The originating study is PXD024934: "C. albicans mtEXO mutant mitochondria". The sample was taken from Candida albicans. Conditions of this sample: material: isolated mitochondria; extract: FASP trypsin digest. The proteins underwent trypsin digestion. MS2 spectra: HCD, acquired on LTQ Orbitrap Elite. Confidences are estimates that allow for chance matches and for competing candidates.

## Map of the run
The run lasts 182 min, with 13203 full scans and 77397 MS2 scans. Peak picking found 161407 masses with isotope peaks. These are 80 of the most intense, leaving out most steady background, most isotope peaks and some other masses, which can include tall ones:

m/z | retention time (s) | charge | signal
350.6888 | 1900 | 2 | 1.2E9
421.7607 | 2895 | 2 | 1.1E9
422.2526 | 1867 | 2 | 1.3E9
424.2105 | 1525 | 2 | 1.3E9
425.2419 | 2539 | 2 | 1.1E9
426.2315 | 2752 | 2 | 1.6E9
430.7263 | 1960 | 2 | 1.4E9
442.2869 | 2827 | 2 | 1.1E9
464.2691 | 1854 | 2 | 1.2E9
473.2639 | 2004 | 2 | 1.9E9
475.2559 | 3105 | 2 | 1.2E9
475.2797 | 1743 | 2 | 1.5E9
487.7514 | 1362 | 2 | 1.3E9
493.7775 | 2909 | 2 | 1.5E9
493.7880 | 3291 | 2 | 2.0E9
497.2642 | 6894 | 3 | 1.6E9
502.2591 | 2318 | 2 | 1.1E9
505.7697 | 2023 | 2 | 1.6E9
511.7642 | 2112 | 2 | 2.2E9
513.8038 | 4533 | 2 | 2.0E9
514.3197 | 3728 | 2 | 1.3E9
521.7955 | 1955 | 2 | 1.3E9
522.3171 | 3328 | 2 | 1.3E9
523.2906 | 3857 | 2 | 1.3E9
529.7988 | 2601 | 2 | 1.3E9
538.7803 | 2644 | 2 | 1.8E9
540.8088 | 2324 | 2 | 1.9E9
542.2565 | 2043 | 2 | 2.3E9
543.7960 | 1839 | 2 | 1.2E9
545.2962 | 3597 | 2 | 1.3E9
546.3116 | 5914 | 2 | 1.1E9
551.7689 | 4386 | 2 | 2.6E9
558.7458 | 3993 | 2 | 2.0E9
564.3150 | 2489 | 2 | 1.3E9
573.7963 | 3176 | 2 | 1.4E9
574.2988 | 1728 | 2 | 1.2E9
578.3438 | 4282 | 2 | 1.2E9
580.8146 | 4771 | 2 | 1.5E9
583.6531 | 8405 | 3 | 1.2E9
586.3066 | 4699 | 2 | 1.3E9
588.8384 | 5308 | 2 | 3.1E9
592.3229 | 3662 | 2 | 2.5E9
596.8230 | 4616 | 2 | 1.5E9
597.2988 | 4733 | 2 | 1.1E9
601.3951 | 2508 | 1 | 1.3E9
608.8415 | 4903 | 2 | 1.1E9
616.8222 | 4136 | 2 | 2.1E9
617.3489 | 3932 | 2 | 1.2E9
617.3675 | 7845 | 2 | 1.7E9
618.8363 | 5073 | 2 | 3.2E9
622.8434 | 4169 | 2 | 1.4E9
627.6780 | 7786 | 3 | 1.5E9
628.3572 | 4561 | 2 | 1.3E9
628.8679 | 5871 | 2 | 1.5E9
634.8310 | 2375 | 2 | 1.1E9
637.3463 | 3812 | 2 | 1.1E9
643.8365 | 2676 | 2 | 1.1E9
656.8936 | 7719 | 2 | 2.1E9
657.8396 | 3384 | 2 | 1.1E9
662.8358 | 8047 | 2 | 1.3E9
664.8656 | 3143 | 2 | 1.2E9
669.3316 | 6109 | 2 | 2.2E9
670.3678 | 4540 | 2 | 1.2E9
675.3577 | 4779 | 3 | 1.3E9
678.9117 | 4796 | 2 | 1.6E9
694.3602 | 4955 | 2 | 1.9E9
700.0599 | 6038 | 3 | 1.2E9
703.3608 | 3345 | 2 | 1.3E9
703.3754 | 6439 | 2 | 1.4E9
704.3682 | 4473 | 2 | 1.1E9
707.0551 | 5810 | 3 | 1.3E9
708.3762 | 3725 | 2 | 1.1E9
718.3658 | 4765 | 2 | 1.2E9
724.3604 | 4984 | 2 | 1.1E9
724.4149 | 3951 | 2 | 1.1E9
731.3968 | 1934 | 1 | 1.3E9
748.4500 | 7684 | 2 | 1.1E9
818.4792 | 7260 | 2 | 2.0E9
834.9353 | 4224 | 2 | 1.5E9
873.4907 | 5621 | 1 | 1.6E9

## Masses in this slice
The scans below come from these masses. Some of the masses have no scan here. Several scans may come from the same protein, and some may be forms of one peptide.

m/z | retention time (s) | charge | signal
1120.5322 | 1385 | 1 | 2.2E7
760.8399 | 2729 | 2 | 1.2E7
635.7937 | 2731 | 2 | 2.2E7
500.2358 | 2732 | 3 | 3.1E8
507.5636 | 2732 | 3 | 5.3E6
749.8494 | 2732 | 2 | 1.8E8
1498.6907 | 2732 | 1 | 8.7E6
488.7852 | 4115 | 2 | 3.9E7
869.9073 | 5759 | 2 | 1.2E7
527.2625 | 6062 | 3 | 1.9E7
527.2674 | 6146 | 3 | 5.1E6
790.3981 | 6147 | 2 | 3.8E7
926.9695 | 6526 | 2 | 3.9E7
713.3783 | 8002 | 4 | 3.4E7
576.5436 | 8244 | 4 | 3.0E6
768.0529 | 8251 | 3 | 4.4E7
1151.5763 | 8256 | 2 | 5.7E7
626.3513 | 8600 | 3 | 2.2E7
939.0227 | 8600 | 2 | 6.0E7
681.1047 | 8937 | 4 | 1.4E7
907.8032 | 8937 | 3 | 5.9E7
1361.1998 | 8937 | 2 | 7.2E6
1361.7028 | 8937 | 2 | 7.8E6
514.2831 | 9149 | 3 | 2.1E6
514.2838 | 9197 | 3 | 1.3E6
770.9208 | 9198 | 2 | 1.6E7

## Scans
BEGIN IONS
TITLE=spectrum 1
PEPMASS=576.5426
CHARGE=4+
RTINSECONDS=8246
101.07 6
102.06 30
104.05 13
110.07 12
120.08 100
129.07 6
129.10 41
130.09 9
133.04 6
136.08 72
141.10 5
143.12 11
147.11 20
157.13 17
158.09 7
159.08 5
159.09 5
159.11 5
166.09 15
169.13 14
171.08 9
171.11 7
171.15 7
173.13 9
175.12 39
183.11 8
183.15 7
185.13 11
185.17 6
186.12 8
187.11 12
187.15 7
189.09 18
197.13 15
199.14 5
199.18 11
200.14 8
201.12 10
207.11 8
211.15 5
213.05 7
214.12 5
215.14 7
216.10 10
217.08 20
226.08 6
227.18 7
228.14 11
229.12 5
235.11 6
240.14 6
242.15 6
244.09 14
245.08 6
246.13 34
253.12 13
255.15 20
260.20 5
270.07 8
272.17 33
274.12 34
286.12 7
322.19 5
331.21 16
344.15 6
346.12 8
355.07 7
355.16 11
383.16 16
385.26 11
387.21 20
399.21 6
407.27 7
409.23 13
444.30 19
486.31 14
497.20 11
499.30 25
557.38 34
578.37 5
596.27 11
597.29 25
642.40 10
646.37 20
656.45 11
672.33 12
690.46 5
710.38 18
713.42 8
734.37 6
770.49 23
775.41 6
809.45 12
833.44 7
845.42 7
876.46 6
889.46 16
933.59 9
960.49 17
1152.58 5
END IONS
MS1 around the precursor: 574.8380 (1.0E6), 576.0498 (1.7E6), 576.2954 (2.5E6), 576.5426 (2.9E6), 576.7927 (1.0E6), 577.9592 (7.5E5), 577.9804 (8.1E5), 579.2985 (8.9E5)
Interpreted peaks: 120.08 imm(F); 175.12 y1; 246.13 a2; 274.12 b2; 272.17 y2; 102.06 imm(E); 499.30 y4; 597.29 b5-H2O; 255.15 y2-NH3; 646.37 y5; 387.21 b3; 960.49 y8; 889.46 y7; 104.05 imm(M); 672.33 b6; 385.26 y3; 158.09 y1-NH3; 286.12 int PMG; 133.04 a1; 775.41 y6; 399.21 int IPMG
ID: C(cam)LIPMGITNENVANEFNIPR picked at isotope +1
ID confidence: very high, 98%
Source protein: acetyl-CoA C-acyltransferase (POT1, A0A1D8PRL6)

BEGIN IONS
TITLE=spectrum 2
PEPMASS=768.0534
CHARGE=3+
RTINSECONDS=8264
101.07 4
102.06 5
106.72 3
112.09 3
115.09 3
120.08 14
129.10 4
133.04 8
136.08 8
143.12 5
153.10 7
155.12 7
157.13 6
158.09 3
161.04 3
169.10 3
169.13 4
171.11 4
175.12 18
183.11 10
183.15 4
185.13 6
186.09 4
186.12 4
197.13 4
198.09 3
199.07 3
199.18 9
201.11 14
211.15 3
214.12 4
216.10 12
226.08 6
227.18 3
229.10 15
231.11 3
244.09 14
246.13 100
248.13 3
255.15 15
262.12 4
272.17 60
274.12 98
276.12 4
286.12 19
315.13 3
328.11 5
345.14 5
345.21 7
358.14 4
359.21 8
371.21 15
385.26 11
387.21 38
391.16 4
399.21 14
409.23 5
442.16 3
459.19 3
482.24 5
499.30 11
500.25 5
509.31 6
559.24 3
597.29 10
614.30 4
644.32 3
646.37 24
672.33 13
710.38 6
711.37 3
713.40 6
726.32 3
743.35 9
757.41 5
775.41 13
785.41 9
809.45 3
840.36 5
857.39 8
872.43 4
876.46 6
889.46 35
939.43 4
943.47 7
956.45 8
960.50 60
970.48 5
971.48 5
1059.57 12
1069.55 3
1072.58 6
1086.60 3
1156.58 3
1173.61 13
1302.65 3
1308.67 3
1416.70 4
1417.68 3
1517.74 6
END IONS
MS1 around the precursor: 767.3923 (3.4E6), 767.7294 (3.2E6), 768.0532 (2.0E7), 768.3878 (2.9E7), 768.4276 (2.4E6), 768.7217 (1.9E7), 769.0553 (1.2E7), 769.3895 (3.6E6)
Interpreted peaks: 246.13 a2; 274.12 b2; 960.50 y8; 272.17 y2; 387.21 b3; 889.46 y7; 646.37 y5; 286.12 int PMG; 175.12 y1; 255.15 y2-NH3; 229.10 int PM; 120.08 imm(F); 399.21 int IPMG; 201.11 int PM-CO; 244.09 int NE; 672.33 b6; 1173.61 y10; 775.41 y6; 1059.57 y9; 216.10 int TN; 385.26 y3; 499.30 y4; 597.29 b5-H2O; 785.41 b7; 199.18 int LI-CO; 133.04 a1; 359.21 a3; 943.47 y8-NH3; 226.08 int NE-H2O; 1517.74 y13; 757.41 a7; 102.06 imm(E); 345.14 int TNE; 143.12 int GI-CO; 186.12 int NV-CO; 186.09 int AN; 262.12 int FN; 391.16 int NEF; 1416.70 y12; 614.30 int PMGITN; 872.43 y7-NH3; 214.12 int NV; 171.11 int GI; 183.15 int IP-CO; 358.14 int NEN; 227.18 int LI; 211.15 int IP; 1156.58 y10-NH3; 1302.65 y11; 112.09 imm(R-NH3); 158.09 y1-NH3; 198.09 int TN-H2O; 459.19 int TNEN; 315.13 int ANE
ID: C(cam)LIPMGITNENVANEFNIPR
ID confidence: very high, 99%
Source protein: acetyl-CoA C-acyltransferase (POT1, A0A1D8PRL6)

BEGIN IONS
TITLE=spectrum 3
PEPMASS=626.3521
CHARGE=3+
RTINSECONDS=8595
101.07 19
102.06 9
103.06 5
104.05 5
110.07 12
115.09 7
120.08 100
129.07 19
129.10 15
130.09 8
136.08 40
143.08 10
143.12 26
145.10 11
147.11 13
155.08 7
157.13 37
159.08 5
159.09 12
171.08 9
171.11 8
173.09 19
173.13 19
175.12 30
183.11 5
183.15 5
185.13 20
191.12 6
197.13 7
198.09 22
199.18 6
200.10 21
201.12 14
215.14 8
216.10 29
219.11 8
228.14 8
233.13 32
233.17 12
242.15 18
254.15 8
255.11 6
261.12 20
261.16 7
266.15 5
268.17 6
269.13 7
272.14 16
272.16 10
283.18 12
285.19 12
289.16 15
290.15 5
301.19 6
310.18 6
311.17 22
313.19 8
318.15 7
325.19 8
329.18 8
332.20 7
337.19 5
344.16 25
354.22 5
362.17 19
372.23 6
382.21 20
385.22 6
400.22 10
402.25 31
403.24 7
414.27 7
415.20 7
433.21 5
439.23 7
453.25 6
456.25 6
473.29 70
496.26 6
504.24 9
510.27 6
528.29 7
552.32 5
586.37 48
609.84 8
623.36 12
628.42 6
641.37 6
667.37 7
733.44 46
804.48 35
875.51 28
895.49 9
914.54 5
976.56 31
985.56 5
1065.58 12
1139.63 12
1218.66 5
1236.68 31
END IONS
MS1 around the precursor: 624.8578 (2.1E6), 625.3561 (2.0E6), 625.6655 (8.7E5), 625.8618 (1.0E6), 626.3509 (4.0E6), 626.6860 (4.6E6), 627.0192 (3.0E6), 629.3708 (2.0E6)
Interpreted peaks: 120.08 imm(F); 473.29 y4; 586.37 y5; 733.44 y6; 136.08 imm(Y); 157.13 int LA-CO; 804.48 y7; 233.13 int PY-CO; 976.56 y9; 1236.68 y11; 402.25 y3; 175.12 y1; 216.10 b3; 875.51 y8; 143.12 int GI-CO; 344.16 int PYT-H2O; 198.09 b3-H2O; 311.17 b4-H2O; 200.10 int AAG; 185.13 int LA; 382.21 b5-H2O; 261.12 int PY; 101.07 a2; 173.13 int SL-CO; 173.09 int TA; 362.17 int PYT; 129.07 b2; 242.15 int AGI; 272.14 y2-NH3; 289.16 y2; 201.12 int SL; 623.36 b8-H2O; 233.17 int FL-CO; 1139.63 y10; 145.10 int TA-CO; 400.22 b5; 143.08 int AA; 272.16 int ASL; 504.24 int PYTAA; 609.84 y11-H2O++; 171.11 int GI; 254.15 int ASL-H2O; 329.18 b4; 313.19 int LAAG; 219.11 int AF; 228.14 int IN; 332.20 int AFL; 115.09 int AA-CO; 261.16 int FL; 155.08 int TA-H2O; 641.37 b8; 268.17 int GIP; 453.25 b6-H2O; 191.12 int AF-CO; 372.23 a5; 301.19 a4; 385.22 y3-NH3; 510.27 b7-H2O; 433.21 int PYTA; 159.08 int AS; 183.11 int SL-H2O; 290.15 int AAF
ID: GASLAAGIPYTAAFLAINR
ID confidence: very high, 99%
Source protein: acetyl-CoA C-acyltransferase (POT1, A0A1D8PRL6)

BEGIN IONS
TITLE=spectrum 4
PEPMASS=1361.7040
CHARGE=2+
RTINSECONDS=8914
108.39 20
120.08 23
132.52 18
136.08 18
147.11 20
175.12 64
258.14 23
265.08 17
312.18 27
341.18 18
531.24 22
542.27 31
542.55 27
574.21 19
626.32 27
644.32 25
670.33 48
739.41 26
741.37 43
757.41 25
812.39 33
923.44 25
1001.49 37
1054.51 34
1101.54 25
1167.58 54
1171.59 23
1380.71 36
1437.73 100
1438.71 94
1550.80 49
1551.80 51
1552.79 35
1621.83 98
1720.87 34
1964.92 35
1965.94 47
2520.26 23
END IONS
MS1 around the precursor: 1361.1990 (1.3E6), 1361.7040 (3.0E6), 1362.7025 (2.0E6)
Interpreted peaks: 1437.73 y14; 1621.83 y16; 1438.71 b15-NH3; 175.12 y1; 1167.58 y11; 1551.80 y15 iso1; 1550.80 y15; 670.33 y6; 741.37 y7; 1001.49 b10; 1380.71 y13; 1054.51 y10; 812.39 y8; 542.27 y4; 312.18 y2; 626.32 b7-H2O; 739.41 b8-H2O; 757.41 b8; 644.32 b7; 923.44 y9-NH3; 1171.59 b12; 258.14 b3; 531.24 b6
ID: TGVDASLIEDVAIGNVLNQAAGATEHR picked at isotope +1
ID confidence: very high, 99%
Source protein: acetyl-CoA C-acyltransferase (POT1, A0A1D8PRL6)

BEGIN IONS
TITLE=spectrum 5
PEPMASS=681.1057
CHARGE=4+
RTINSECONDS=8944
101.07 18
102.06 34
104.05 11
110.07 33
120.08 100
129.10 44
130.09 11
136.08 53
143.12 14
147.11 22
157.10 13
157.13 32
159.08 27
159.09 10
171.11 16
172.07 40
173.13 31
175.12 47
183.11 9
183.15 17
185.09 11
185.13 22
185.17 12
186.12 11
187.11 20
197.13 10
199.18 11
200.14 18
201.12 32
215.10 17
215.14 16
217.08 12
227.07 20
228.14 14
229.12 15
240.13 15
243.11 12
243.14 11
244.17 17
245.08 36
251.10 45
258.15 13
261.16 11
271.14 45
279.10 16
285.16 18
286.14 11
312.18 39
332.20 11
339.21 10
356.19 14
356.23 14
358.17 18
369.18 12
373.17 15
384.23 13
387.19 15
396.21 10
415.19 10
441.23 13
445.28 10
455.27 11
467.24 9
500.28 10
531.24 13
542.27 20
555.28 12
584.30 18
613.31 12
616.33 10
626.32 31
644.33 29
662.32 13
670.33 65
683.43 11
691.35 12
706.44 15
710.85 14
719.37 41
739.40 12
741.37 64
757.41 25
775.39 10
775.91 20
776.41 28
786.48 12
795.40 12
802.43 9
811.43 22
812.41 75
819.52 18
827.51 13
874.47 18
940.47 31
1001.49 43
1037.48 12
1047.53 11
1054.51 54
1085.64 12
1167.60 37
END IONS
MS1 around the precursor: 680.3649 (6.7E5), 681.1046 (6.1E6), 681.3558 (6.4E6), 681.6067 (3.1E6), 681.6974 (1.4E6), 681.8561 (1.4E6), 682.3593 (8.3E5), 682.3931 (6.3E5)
Interpreted peaks: 812.41 y8; 670.33 y6; 741.37 y7; 1054.51 y10; 175.12 y1; 271.14 int GNV; 1001.49 b10; 719.37 y14++; 312.18 y2; 1167.60 y11; 102.06 imm(E); 110.07 imm(H); 940.47 y9; 626.32 b7-H2O; 644.33 b7; 776.41 y15++ iso1; 159.08 b2; 757.41 b8; 811.43 y16++; 542.27 y4; 775.91 y15++; 358.17 int IED; 285.16 int IGN; 101.07 imm(Q); 584.30 y11++; 387.19 int DASL; 373.17 b4; 240.13 b3-H2O; 710.85 y14-NH3++; 356.19 int LNQ; 384.23 int IGNV; 531.24 b6; 441.23 y3; 258.15 b3; 613.31 y5; 739.40 b8-H2O; 1037.48 y10-NH3; 455.27 int VLNQ; 415.19 int EDVA; 616.33 a7
ID: TGVDASLIEDVAIGNVLNQAAGATEHR
ID confidence: very high, 99%
Source protein: acetyl-CoA C-acyltransferase (POT1, A0A1D8PRL6)

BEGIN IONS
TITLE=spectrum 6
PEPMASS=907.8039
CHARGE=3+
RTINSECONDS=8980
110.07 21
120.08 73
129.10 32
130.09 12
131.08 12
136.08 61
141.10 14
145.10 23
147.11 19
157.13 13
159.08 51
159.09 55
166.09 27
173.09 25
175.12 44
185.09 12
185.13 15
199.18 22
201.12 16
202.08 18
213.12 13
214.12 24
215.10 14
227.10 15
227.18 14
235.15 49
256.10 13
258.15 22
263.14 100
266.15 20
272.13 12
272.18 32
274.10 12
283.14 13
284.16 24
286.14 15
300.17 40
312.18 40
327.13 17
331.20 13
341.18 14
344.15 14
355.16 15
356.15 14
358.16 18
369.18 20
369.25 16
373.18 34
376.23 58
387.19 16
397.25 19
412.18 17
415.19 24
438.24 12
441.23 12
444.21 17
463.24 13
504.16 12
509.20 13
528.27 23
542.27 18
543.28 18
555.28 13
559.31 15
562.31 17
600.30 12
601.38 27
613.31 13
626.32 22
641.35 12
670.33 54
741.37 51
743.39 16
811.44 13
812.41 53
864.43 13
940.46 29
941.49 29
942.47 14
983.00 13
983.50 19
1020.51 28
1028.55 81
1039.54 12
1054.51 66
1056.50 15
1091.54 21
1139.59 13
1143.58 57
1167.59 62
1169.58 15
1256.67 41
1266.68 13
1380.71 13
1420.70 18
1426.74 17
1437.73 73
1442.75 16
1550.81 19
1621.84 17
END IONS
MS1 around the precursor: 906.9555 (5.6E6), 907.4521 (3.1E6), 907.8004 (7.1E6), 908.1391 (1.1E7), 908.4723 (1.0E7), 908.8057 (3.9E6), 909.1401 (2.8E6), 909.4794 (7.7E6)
Same neutral mass as scan 5, in a different charge state. The peaks in common include that scan's y5, y6, y7, y8, y9, y10, y11 and y16++.
Interpreted peaks: 1437.73 y14; 1054.51 y10; 1167.59 y11; 670.33 y6; 812.41 y8; 159.08 b2; 741.37 y7; 175.12 y1; 312.18 y2; 373.18 b4; 940.46 y9; 415.19 int EDVA; 258.15 b3; 626.32 b7-H2O; 110.07 imm(H); 1550.81 y15; 983.50 y19++ iso1; 358.16 int IED; 542.27 y4; 1420.70 y14-NH3; 1621.84 y16; 444.21 b5; 286.14 int VDA; 355.16 b4-H2O; 344.15 int EDV; 1380.71 y13; 983.00 y19++; 613.31 y5; 811.44 y16++; 1139.59 y22++; 1266.68 y12; 256.10 int DAS-H2O; 131.08 a2; 272.13 int GVD; 441.23 y3; 1039.54 y20++; 274.10 int DAS
ID: TGVDASLIEDVAIGNVLNQAAGATEHR
ID confidence: very high, 99%
Source protein: acetyl-CoA C-acyltransferase (POT1, A0A1D8PRL6)

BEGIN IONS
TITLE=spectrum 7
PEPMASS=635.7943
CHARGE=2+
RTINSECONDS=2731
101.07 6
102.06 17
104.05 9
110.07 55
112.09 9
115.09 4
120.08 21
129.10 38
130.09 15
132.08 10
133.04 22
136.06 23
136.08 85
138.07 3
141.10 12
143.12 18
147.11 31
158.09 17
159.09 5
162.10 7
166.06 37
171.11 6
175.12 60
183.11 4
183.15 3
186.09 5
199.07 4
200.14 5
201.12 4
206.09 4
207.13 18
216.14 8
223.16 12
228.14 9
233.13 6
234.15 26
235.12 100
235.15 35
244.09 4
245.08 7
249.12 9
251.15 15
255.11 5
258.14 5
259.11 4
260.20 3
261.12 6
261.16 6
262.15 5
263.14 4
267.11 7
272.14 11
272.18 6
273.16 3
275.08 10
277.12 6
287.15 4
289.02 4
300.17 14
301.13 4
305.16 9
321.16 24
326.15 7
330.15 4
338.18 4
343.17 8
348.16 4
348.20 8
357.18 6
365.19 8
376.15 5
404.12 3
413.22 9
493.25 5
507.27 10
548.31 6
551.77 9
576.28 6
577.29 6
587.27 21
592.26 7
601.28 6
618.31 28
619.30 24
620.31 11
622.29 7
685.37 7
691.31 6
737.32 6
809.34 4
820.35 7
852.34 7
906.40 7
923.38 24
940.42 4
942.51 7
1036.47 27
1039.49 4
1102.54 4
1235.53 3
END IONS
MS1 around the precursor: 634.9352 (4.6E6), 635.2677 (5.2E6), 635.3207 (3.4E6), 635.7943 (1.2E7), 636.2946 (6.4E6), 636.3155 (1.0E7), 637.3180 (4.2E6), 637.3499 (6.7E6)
Interpreted peaks: 235.12 b2; 110.07 imm(H); 129.10 y1-H2O; 147.11 y1; 1036.47 y9; 234.15 y2; 923.38 y8; 587.27 y10++; 207.13 a2; 102.06 imm(E); 130.09 y1-NH3; 104.05 imm(M); 348.20 b3; 365.19 y3; 216.14 y2-H2O; 906.40 b8; 622.29 y5; 852.34 y7; 737.32 y6; 101.07 imm(Q); 493.25 y4; 348.16 y3-NH3
ID: PHLADDEQMSK
ID confidence: very high, 99%
Source protein: acetyl-CoA C-acyltransferase (POT1, A0A1D8PRL6)

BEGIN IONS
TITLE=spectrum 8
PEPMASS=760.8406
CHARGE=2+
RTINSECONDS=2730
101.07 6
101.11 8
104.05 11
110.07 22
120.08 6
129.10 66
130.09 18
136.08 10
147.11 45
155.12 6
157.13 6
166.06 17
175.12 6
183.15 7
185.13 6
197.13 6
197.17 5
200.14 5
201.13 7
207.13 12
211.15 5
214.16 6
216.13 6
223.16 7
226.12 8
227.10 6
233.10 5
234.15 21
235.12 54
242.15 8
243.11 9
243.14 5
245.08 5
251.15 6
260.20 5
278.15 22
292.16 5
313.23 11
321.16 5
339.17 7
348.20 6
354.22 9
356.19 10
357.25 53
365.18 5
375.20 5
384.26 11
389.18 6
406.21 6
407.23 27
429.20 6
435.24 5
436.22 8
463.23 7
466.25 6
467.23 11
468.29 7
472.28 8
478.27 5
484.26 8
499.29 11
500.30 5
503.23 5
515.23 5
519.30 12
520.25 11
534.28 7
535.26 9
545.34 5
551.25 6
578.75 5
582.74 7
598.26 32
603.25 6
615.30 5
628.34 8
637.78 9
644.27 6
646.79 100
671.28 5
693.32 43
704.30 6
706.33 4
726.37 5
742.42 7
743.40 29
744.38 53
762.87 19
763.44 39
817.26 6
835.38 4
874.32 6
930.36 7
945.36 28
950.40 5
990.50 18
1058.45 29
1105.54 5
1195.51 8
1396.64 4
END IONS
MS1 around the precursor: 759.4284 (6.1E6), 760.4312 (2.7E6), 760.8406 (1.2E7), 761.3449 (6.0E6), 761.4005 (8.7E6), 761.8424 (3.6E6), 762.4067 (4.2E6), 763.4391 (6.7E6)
Against scan 7, this peptide measures about 250.09 Da heavier. Recurring here: that scan's y1, y2 and y3.
Interpreted peaks: 646.79 y11++; 129.10 y1-H2O; 147.11 y1; 598.26 y10++; 1058.45 y9; 945.36 y8; 110.07 imm(H); 234.15 y2; 130.09 y1-NH3; 104.05 imm(M); 637.78 y11-H2O++; 101.11 imm(K); 1195.51 y10; 463.23 b4; 201.13 a2; 704.30 y12++; 348.20 int PHL; 101.07 imm(Q); 644.27 y5; 874.32 y7; 216.13 y2-H2O; 578.75 b10++; 435.24 a4; 365.18 y3
ID: IDPHLADDEQMSK and a sodium ion in place of a proton (+21.982 Da), position not fixed by the fragments
ID confidence: high, 90%
Source protein: acetyl-CoA C-acyltransferase (POT1, A0A1D8PRL6)

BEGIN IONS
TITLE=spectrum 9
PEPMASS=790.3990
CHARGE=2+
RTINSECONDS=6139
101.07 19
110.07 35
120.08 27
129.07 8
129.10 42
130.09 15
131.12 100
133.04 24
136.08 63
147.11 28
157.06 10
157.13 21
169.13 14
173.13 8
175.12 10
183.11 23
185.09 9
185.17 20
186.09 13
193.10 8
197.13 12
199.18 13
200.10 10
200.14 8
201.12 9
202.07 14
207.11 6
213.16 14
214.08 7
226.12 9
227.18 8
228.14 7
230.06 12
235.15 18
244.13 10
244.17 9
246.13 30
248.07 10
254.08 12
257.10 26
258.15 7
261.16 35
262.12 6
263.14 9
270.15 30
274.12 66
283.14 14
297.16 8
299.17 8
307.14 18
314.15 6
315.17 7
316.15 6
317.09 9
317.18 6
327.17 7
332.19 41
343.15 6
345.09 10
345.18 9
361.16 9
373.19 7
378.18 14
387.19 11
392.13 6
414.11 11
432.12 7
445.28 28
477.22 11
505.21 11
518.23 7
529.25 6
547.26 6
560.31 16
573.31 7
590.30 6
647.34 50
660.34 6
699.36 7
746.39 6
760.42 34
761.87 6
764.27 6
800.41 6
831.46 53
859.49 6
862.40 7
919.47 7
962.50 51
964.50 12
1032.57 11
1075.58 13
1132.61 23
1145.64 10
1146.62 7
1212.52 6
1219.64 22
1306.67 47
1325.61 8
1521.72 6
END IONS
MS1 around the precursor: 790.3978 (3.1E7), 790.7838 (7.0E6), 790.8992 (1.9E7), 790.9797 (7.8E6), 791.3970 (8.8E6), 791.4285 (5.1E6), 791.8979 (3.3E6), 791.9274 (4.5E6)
Interpreted peaks: 274.12 b2; 831.46 y8; 962.50 y9; 647.34 y6; 1306.67 y13; 129.10 y1-H2O; 332.19 y3; 261.16 y2; 760.42 y7; 246.13 a2; 147.11 y1; 445.28 y4; 133.04 imm(C(cam)); 1132.61 y11; 1219.64 y12; 560.31 y5; 130.09 y1-NH3; 1075.58 y10; 505.21 b5; 477.22 a5; 387.19 int AISD; 244.13 y2-NH3; 345.18 int SSGL; 361.16 b3; 299.17 int IAN; 258.15 int SGL; 315.17 y3-NH3; 373.19 int GLMA; 316.15 int ISD; 392.13 int C(cam)SSG; 343.15 b3-H2O
ID: LC(cam)SSGLMAISDIANK
ID confidence: very high, 99%
Source protein: acetyl-CoA C-acyltransferase (POT1, A0A1D8PRL6)

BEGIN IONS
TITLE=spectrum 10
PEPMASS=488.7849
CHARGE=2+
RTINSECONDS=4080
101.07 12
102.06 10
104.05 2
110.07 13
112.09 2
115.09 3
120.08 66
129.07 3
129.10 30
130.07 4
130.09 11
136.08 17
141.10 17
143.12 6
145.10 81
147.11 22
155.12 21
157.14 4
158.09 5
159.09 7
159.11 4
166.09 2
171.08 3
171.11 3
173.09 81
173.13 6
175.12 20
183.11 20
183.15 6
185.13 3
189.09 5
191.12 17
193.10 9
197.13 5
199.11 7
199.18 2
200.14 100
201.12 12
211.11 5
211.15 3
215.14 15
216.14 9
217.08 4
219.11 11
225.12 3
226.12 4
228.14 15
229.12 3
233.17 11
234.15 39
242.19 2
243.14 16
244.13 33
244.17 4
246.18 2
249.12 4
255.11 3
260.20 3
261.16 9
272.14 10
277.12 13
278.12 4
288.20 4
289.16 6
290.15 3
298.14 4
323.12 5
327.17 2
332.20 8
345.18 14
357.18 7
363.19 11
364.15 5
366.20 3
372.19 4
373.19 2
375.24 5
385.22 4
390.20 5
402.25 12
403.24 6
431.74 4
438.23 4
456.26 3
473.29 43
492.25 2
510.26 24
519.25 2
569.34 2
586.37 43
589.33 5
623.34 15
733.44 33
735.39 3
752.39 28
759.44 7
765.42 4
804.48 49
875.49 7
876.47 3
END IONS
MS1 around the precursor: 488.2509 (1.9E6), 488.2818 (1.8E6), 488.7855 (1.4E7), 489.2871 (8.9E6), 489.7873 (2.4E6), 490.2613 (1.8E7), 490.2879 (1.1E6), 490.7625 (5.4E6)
Relative to scan 3, the neutral mass is about 900.48 Da lighter. The peaks in common include that scan's y1, y2, y3, y4, y5, y6 and y7.
Interpreted peaks: 200.14 int IN-CO; 173.09 b2; 145.10 a2; 120.08 imm(F); 804.48 y7; 473.29 y4; 586.37 y5; 733.44 y6; 244.13 b3; 175.12 y1; 191.12 int AF-CO; 228.14 int IN; 402.25 y3; 219.11 int AF; 233.17 int FL-CO; 272.14 y2-NH3; 261.16 int FL; 216.14 a3; 332.20 int AFL; 289.16 y2; 403.24 int AAFL; 158.09 y1-NH3; 157.14 int LA-CO; 226.12 b3-H2O; 385.22 y3-NH3; 185.13 int LA; 456.26 y4-NH3; 290.15 int AAF; 569.34 y5-NH3; 373.19 b4-H2O; 112.09 imm(R-NH3)
ID: TAAFLAINR
ID confidence: very high, 99%
Source protein: acetyl-CoA C-acyltransferase (POT1, A0A1D8PRL6)

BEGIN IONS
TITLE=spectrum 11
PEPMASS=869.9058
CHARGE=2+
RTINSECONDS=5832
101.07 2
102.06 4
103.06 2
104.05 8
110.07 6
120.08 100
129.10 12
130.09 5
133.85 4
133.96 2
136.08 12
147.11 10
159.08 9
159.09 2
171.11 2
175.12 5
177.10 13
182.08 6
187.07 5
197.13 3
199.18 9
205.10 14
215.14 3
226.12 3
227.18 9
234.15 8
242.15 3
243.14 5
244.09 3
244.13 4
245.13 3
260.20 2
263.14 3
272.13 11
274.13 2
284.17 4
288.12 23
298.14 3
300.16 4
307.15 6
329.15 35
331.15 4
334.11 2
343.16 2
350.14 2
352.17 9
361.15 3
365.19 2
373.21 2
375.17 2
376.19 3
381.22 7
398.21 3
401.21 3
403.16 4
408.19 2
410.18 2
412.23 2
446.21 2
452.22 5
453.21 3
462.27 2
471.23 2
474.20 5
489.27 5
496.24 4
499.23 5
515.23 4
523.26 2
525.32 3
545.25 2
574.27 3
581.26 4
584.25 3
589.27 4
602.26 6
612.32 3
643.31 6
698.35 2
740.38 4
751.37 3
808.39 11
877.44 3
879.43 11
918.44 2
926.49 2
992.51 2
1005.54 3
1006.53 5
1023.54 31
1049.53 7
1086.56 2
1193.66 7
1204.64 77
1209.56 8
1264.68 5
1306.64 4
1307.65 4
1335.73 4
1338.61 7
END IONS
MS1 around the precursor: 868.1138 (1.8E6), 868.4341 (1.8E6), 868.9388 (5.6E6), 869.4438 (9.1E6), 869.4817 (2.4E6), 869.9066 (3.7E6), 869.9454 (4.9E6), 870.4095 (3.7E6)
Interpreted peaks: 288.12 b3; 129.10 y1-H2O; 879.43 y9; 808.39 y8; 147.11 y1; 159.08 b2; 1209.56 y12; 104.05 imm(M); 234.15 y2; 1049.53 y11; 1338.61 y13; 452.22 y4; 130.09 y1-NH3; 102.06 imm(E); 581.26 y5; 401.21 b4; 751.37 y7; 992.51 y10; 373.21 a4; 365.19 y3
ID: TGEIEC(cam)GLAGGIESMSK
ID confidence: very high, 99%
Source protein: acetyl-CoA C-acyltransferase (POT1, A0A1D8PRL6)

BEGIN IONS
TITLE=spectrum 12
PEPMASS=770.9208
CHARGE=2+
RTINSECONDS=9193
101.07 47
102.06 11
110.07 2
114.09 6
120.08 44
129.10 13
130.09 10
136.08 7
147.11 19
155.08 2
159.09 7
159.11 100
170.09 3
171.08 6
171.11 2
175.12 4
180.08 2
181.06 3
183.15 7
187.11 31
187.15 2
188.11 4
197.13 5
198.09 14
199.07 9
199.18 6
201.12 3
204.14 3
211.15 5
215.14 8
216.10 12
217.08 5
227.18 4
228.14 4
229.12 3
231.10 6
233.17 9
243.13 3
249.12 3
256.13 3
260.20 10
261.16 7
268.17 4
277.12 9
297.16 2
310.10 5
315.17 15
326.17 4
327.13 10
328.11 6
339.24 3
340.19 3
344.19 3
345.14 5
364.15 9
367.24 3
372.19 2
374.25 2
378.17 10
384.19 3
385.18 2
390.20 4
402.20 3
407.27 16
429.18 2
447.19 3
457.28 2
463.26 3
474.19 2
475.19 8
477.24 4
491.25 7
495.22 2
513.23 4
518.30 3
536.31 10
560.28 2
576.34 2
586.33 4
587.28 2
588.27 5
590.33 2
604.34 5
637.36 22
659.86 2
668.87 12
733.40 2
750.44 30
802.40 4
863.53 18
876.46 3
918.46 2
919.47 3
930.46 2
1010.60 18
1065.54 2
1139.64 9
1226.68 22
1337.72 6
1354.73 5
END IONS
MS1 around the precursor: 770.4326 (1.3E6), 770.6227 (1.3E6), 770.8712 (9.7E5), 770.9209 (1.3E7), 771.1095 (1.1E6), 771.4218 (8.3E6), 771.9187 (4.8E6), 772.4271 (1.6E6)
Interpreted peaks: 159.11 a2; 101.07 imm(Q); 120.08 imm(F); 187.11 b2; 750.44 y6; 637.36 y5; 1226.68 y10; 147.11 y1; 1010.60 y8; 863.53 y7; 407.27 y3; 315.17 b3; 198.09 int QS-H2O; 129.10 y1-H2O; 216.10 int QS; 668.87 y11-H2O++; 102.06 imm(E); 536.31 y4; 260.20 y2; 378.17 int TEF; 327.13 int QSE-H2O; 130.09 y1-NH3; 364.15 int SEF; 1139.64 y9; 277.12 int EF; 199.07 int SE-H2O; 233.17 int FI-CO; 215.14 int LT; 491.25 int LTEF; 261.16 int FI; 231.10 int TE; 199.18 int IL-CO; 1337.72 y11-NH3; 197.13 int LT-H2O; 1354.73 y11; 345.14 int QSE; 217.08 int SE; 228.14 int VQ; 227.18 int IL; 188.11 int QS-CO; 390.20 int EFI; 513.23 b5-H2O; 477.24 int SEFI; 326.17 int LTE-H2O; 344.19 int LTE; 249.12 int EF-CO; 384.19 b4-H2O; 402.20 b4; 518.30 y4-H2O; 297.16 b3-H2O; 374.25 int FIL; 385.18 b4-NH3; 187.15 int LT-CO; 372.19 int EFI-H2O
ID: SVQSEFILTEFLK
ID confidence: very high, 99%
Source protein: acetyl-CoA C-acyltransferase (POT1, A0A1D8PRL6)

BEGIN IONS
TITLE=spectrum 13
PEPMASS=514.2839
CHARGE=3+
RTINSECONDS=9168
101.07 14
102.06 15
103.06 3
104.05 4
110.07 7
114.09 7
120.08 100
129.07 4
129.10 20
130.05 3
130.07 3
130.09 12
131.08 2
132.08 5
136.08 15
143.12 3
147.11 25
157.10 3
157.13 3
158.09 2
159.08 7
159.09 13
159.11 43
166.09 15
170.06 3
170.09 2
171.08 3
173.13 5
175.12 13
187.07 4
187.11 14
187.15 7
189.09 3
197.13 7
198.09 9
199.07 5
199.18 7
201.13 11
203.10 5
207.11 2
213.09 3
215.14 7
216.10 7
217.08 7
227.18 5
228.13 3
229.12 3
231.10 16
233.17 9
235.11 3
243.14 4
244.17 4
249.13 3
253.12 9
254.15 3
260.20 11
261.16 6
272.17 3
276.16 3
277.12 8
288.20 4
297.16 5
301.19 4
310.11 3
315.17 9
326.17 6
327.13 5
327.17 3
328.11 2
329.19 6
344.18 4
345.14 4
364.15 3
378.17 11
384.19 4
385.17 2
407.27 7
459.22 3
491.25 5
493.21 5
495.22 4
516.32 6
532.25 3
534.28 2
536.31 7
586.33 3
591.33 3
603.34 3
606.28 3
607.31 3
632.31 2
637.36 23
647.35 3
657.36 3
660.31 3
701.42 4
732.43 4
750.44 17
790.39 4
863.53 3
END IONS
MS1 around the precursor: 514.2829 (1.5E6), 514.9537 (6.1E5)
The same neutral mass as scan 12, in a different charge state and at about the same time. Shared peaks include scan 12's b3, y1, y2, y3, y4, y5, y6 and y7.
Interpreted peaks: 120.08 imm(F); 159.11 a2; 147.11 y1; 637.36 y5; 129.10 y1-H2O; 750.44 y6; 102.06 imm(E); 101.07 imm(Q); 187.11 b2; 130.09 y1-NH3; 260.20 y2; 378.17 int TEF; 315.17 b3; 407.27 y3; 536.31 y4; 326.17 int LTE-H2O; 327.13 int QSE-H2O; 491.25 int LTEF; 297.16 b3-H2O; 384.19 b4-H2O; 344.18 int LTE; 345.14 int QSE; 732.43 y6-H2O; 863.53 y7; 364.15 int SEF; 660.31 b6-H2O; 385.17 b4-NH3
ID: SVQSEFILTEFLK
ID confidence: very high, 99%
Source protein: acetyl-CoA C-acyltransferase (POT1, A0A1D8PRL6)

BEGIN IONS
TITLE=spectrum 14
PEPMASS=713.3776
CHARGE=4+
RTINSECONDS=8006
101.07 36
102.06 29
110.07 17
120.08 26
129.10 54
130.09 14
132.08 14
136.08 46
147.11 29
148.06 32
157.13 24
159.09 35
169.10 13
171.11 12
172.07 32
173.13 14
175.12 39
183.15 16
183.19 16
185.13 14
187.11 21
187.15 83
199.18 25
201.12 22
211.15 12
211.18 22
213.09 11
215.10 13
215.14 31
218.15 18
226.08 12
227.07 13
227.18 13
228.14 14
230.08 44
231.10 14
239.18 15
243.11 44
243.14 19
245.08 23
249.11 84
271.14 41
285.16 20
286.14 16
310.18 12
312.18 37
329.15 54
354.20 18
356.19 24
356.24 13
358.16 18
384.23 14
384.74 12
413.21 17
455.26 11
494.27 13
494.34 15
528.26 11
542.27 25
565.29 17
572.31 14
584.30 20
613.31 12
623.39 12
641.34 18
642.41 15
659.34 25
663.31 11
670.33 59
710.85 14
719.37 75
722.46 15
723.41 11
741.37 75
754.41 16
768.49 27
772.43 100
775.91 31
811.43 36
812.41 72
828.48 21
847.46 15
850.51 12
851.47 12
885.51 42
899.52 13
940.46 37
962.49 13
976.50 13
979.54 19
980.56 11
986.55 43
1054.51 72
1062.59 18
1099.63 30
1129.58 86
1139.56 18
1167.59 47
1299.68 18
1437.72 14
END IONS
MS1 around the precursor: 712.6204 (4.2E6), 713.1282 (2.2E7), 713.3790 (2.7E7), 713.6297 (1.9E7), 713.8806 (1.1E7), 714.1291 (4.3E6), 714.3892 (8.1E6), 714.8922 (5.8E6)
Interpreted peaks: 772.43 b8; 1129.58 b11; 741.37 y7; 719.37 y14++; 812.41 y8; 1054.51 y10; 670.33 y6; 1167.59 y11; 885.51 b9; 271.14 int GNV; 175.12 y1; 312.18 y2; 940.46 y9; 101.07 imm(Q); 811.43 y16++; 775.91 y15++; 102.06 imm(E); 659.34 b7; 542.27 y4; 356.19 int LNQ; 584.30 y11++; 285.16 int IGN; 641.34 b7-H2O; 1299.68 b13; 358.16 int IED; 110.07 imm(H); 565.29 b11++; 286.14 int VDA; 754.41 b8-H2O; 1437.72 y14; 572.31 b6; 384.23 int IGNV; 710.85 y14-NH3++; 613.31 y5; 455.26 int VLNQ
ID: KTGVDASLIEDVAIGNVLNQAAGATEHR picked at isotope +1
ID confidence: very high, 99%
Source protein: acetyl-CoA C-acyltransferase (POT1, A0A1D8PRL6)

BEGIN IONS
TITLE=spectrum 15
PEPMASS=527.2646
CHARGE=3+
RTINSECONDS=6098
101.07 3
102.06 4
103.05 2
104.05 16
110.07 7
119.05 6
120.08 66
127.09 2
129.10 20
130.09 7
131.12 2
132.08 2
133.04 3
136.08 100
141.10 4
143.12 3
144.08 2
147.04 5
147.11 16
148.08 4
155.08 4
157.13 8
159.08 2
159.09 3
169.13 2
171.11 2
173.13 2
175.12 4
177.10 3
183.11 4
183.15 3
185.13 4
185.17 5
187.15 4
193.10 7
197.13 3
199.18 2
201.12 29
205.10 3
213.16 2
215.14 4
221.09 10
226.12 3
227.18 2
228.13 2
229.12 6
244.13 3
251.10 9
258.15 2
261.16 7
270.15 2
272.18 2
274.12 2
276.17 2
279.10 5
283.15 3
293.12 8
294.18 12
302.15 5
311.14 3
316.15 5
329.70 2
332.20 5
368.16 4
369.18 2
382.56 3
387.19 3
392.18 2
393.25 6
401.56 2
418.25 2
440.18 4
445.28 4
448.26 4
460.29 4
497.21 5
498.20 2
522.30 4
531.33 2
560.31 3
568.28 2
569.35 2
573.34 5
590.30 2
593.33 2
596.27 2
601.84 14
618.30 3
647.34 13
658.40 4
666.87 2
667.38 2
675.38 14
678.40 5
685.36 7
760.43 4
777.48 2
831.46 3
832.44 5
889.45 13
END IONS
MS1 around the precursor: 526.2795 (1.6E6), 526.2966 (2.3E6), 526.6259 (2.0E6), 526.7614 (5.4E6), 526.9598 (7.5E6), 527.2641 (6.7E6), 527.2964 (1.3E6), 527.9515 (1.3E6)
Same neutral mass as scan 9, at another charge. Shared peaks include that scan's y1, y2, y3, y4, y5, y6, y7 and y8.
Interpreted peaks: 129.10 y1-H2O; 104.05 imm(M); 147.11 y1; 647.34 y6; 261.16 y2; 130.09 y1-NH3; 332.20 y3; 445.28 y4; 760.43 y7; 618.30 b6; 831.46 y8; 560.31 y5; 133.04 imm(C(cam)); 244.13 y2-NH3; 590.30 a6; 274.12 b2
ID: LC(cam)SSGLMAISDIANK
ID confidence: high, 90%
Source protein: acetyl-CoA C-acyltransferase (POT1, A0A1D8PRL6)
Probable co-eluting peptide: YGFYEVFK, charge 2, m/z 526.76; its peaks: 221.09 b2; 294.18 y2; 368.16 b3; 393.25 y3; 522.30 y4; 685.36 y5; 889.45 y7

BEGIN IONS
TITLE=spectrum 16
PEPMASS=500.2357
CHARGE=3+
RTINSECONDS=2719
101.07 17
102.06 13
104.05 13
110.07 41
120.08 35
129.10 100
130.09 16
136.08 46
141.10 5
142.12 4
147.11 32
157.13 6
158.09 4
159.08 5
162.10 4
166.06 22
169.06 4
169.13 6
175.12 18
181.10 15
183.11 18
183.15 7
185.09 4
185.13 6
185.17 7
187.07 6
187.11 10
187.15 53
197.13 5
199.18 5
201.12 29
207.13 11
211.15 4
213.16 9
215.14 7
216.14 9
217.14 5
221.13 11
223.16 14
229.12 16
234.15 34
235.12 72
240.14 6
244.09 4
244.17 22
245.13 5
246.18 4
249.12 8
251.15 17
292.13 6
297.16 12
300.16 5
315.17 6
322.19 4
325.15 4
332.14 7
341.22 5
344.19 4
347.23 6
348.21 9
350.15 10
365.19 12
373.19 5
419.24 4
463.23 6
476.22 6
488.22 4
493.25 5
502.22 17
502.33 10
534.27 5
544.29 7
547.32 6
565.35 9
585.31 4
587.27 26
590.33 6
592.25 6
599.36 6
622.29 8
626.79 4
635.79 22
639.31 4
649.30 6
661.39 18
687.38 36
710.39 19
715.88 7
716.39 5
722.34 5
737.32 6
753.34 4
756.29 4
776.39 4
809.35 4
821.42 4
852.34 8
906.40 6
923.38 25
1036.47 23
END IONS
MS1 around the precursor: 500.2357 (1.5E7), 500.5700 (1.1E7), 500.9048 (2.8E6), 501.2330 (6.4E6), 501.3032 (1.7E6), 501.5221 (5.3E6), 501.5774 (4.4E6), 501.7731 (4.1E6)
Compared with scan 8, this peptide measures about 21.98 Da lighter. Shared peaks include that scan's b4, y1, y2 and y3. Shifted by that mass, divided by the ion's charge: scan 8's y5 to 622.29, y7 to 852.34, y8 to 923.38, y9 to 1036.47, y10++ to 587.27.
Interpreted peaks: 129.10 y1-H2O; 110.07 imm(H); 234.15 y2; 147.11 y1; 201.12 a2; 587.27 y10++; 923.38 y8; 1036.47 y9; 635.79 y11++; 101.07 imm(Q); 130.09 y1-NH3; 229.12 b2; 104.05 imm(M); 102.06 imm(E); 365.19 y3; 350.15 int DPH; 348.21 int PHL; 216.14 y2-H2O; 622.29 y5; 852.34 y7; 737.32 y6; 649.30 int PHLADD; 476.22 y4-NH3; 463.23 b4; 493.25 y4; 300.16 int LAD; 534.27 int PHLAD; 419.24 int PHLA; 626.79 y11-H2O++; 322.19 int HLA
ID: IDPHLADDEQMSK
ID confidence: very high, 99%
Source protein: acetyl-CoA C-acyltransferase (POT1, A0A1D8PRL6)

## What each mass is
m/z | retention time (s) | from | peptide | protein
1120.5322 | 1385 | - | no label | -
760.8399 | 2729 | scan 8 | IDPHLADDEQMSK with a sodium ion in place of a proton (+21.982 Da) (unlocalised) | POT1
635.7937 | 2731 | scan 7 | PHLADDEQMSK | POT1
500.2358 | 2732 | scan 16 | IDPHLADDEQMSK | POT1
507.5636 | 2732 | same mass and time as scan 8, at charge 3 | IDPHLADDEQMSK with a sodium ion in place of a proton (+21.982 Da) (unlocalised) | POT1
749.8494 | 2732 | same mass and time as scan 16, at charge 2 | IDPHLADDEQMSK | POT1
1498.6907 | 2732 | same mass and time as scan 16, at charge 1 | IDPHLADDEQMSK | POT1
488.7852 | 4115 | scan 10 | TAAFLAINR | POT1
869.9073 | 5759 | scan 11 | TGEIEC(cam)GLAGGIESMSK | POT1
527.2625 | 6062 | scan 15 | LC(cam)SSGLMAISDIANK | POT1
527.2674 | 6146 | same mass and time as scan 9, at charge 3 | LC(cam)SSGLMAISDIANK | POT1
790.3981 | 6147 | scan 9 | LC(cam)SSGLMAISDIANK | POT1
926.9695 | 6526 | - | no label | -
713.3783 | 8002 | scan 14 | KTGVDASLIEDVAIGNVLNQAAGATEHR picked at isotope +1 | POT1
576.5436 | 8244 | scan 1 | C(cam)LIPMGITNENVANEFNIPR picked at isotope +1 | POT1
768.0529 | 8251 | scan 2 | C(cam)LIPMGITNENVANEFNIPR | POT1
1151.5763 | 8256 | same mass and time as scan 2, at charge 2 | C(cam)LIPMGITNENVANEFNIPR | POT1
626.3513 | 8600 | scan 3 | GASLAAGIPYTAAFLAINR | POT1
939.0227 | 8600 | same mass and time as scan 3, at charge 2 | GASLAAGIPYTAAFLAINR | POT1
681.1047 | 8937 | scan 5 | TGVDASLIEDVAIGNVLNQAAGATEHR | POT1
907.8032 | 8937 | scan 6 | TGVDASLIEDVAIGNVLNQAAGATEHR | POT1
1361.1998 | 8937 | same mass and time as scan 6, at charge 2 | TGVDASLIEDVAIGNVLNQAAGATEHR | POT1
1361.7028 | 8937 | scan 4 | TGVDASLIEDVAIGNVLNQAAGATEHR picked at isotope +1 | POT1
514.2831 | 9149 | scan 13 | SVQSEFILTEFLK | POT1
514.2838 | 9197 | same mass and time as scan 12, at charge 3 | SVQSEFILTEFLK | POT1
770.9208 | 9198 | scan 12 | SVQSEFILTEFLK | POT1

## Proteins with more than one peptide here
- Scans 1, 2, 3, 4, 5, 6, 7, 8, 9, 10, 11, 12, 13, 14, 15 and 16: 10 peptides of acetyl-CoA C-acyltransferase (POT1, A0A1D8PRL6). These scans cover residues 47-59, 64-125, 128-144 and 155-187 of its 408 residues.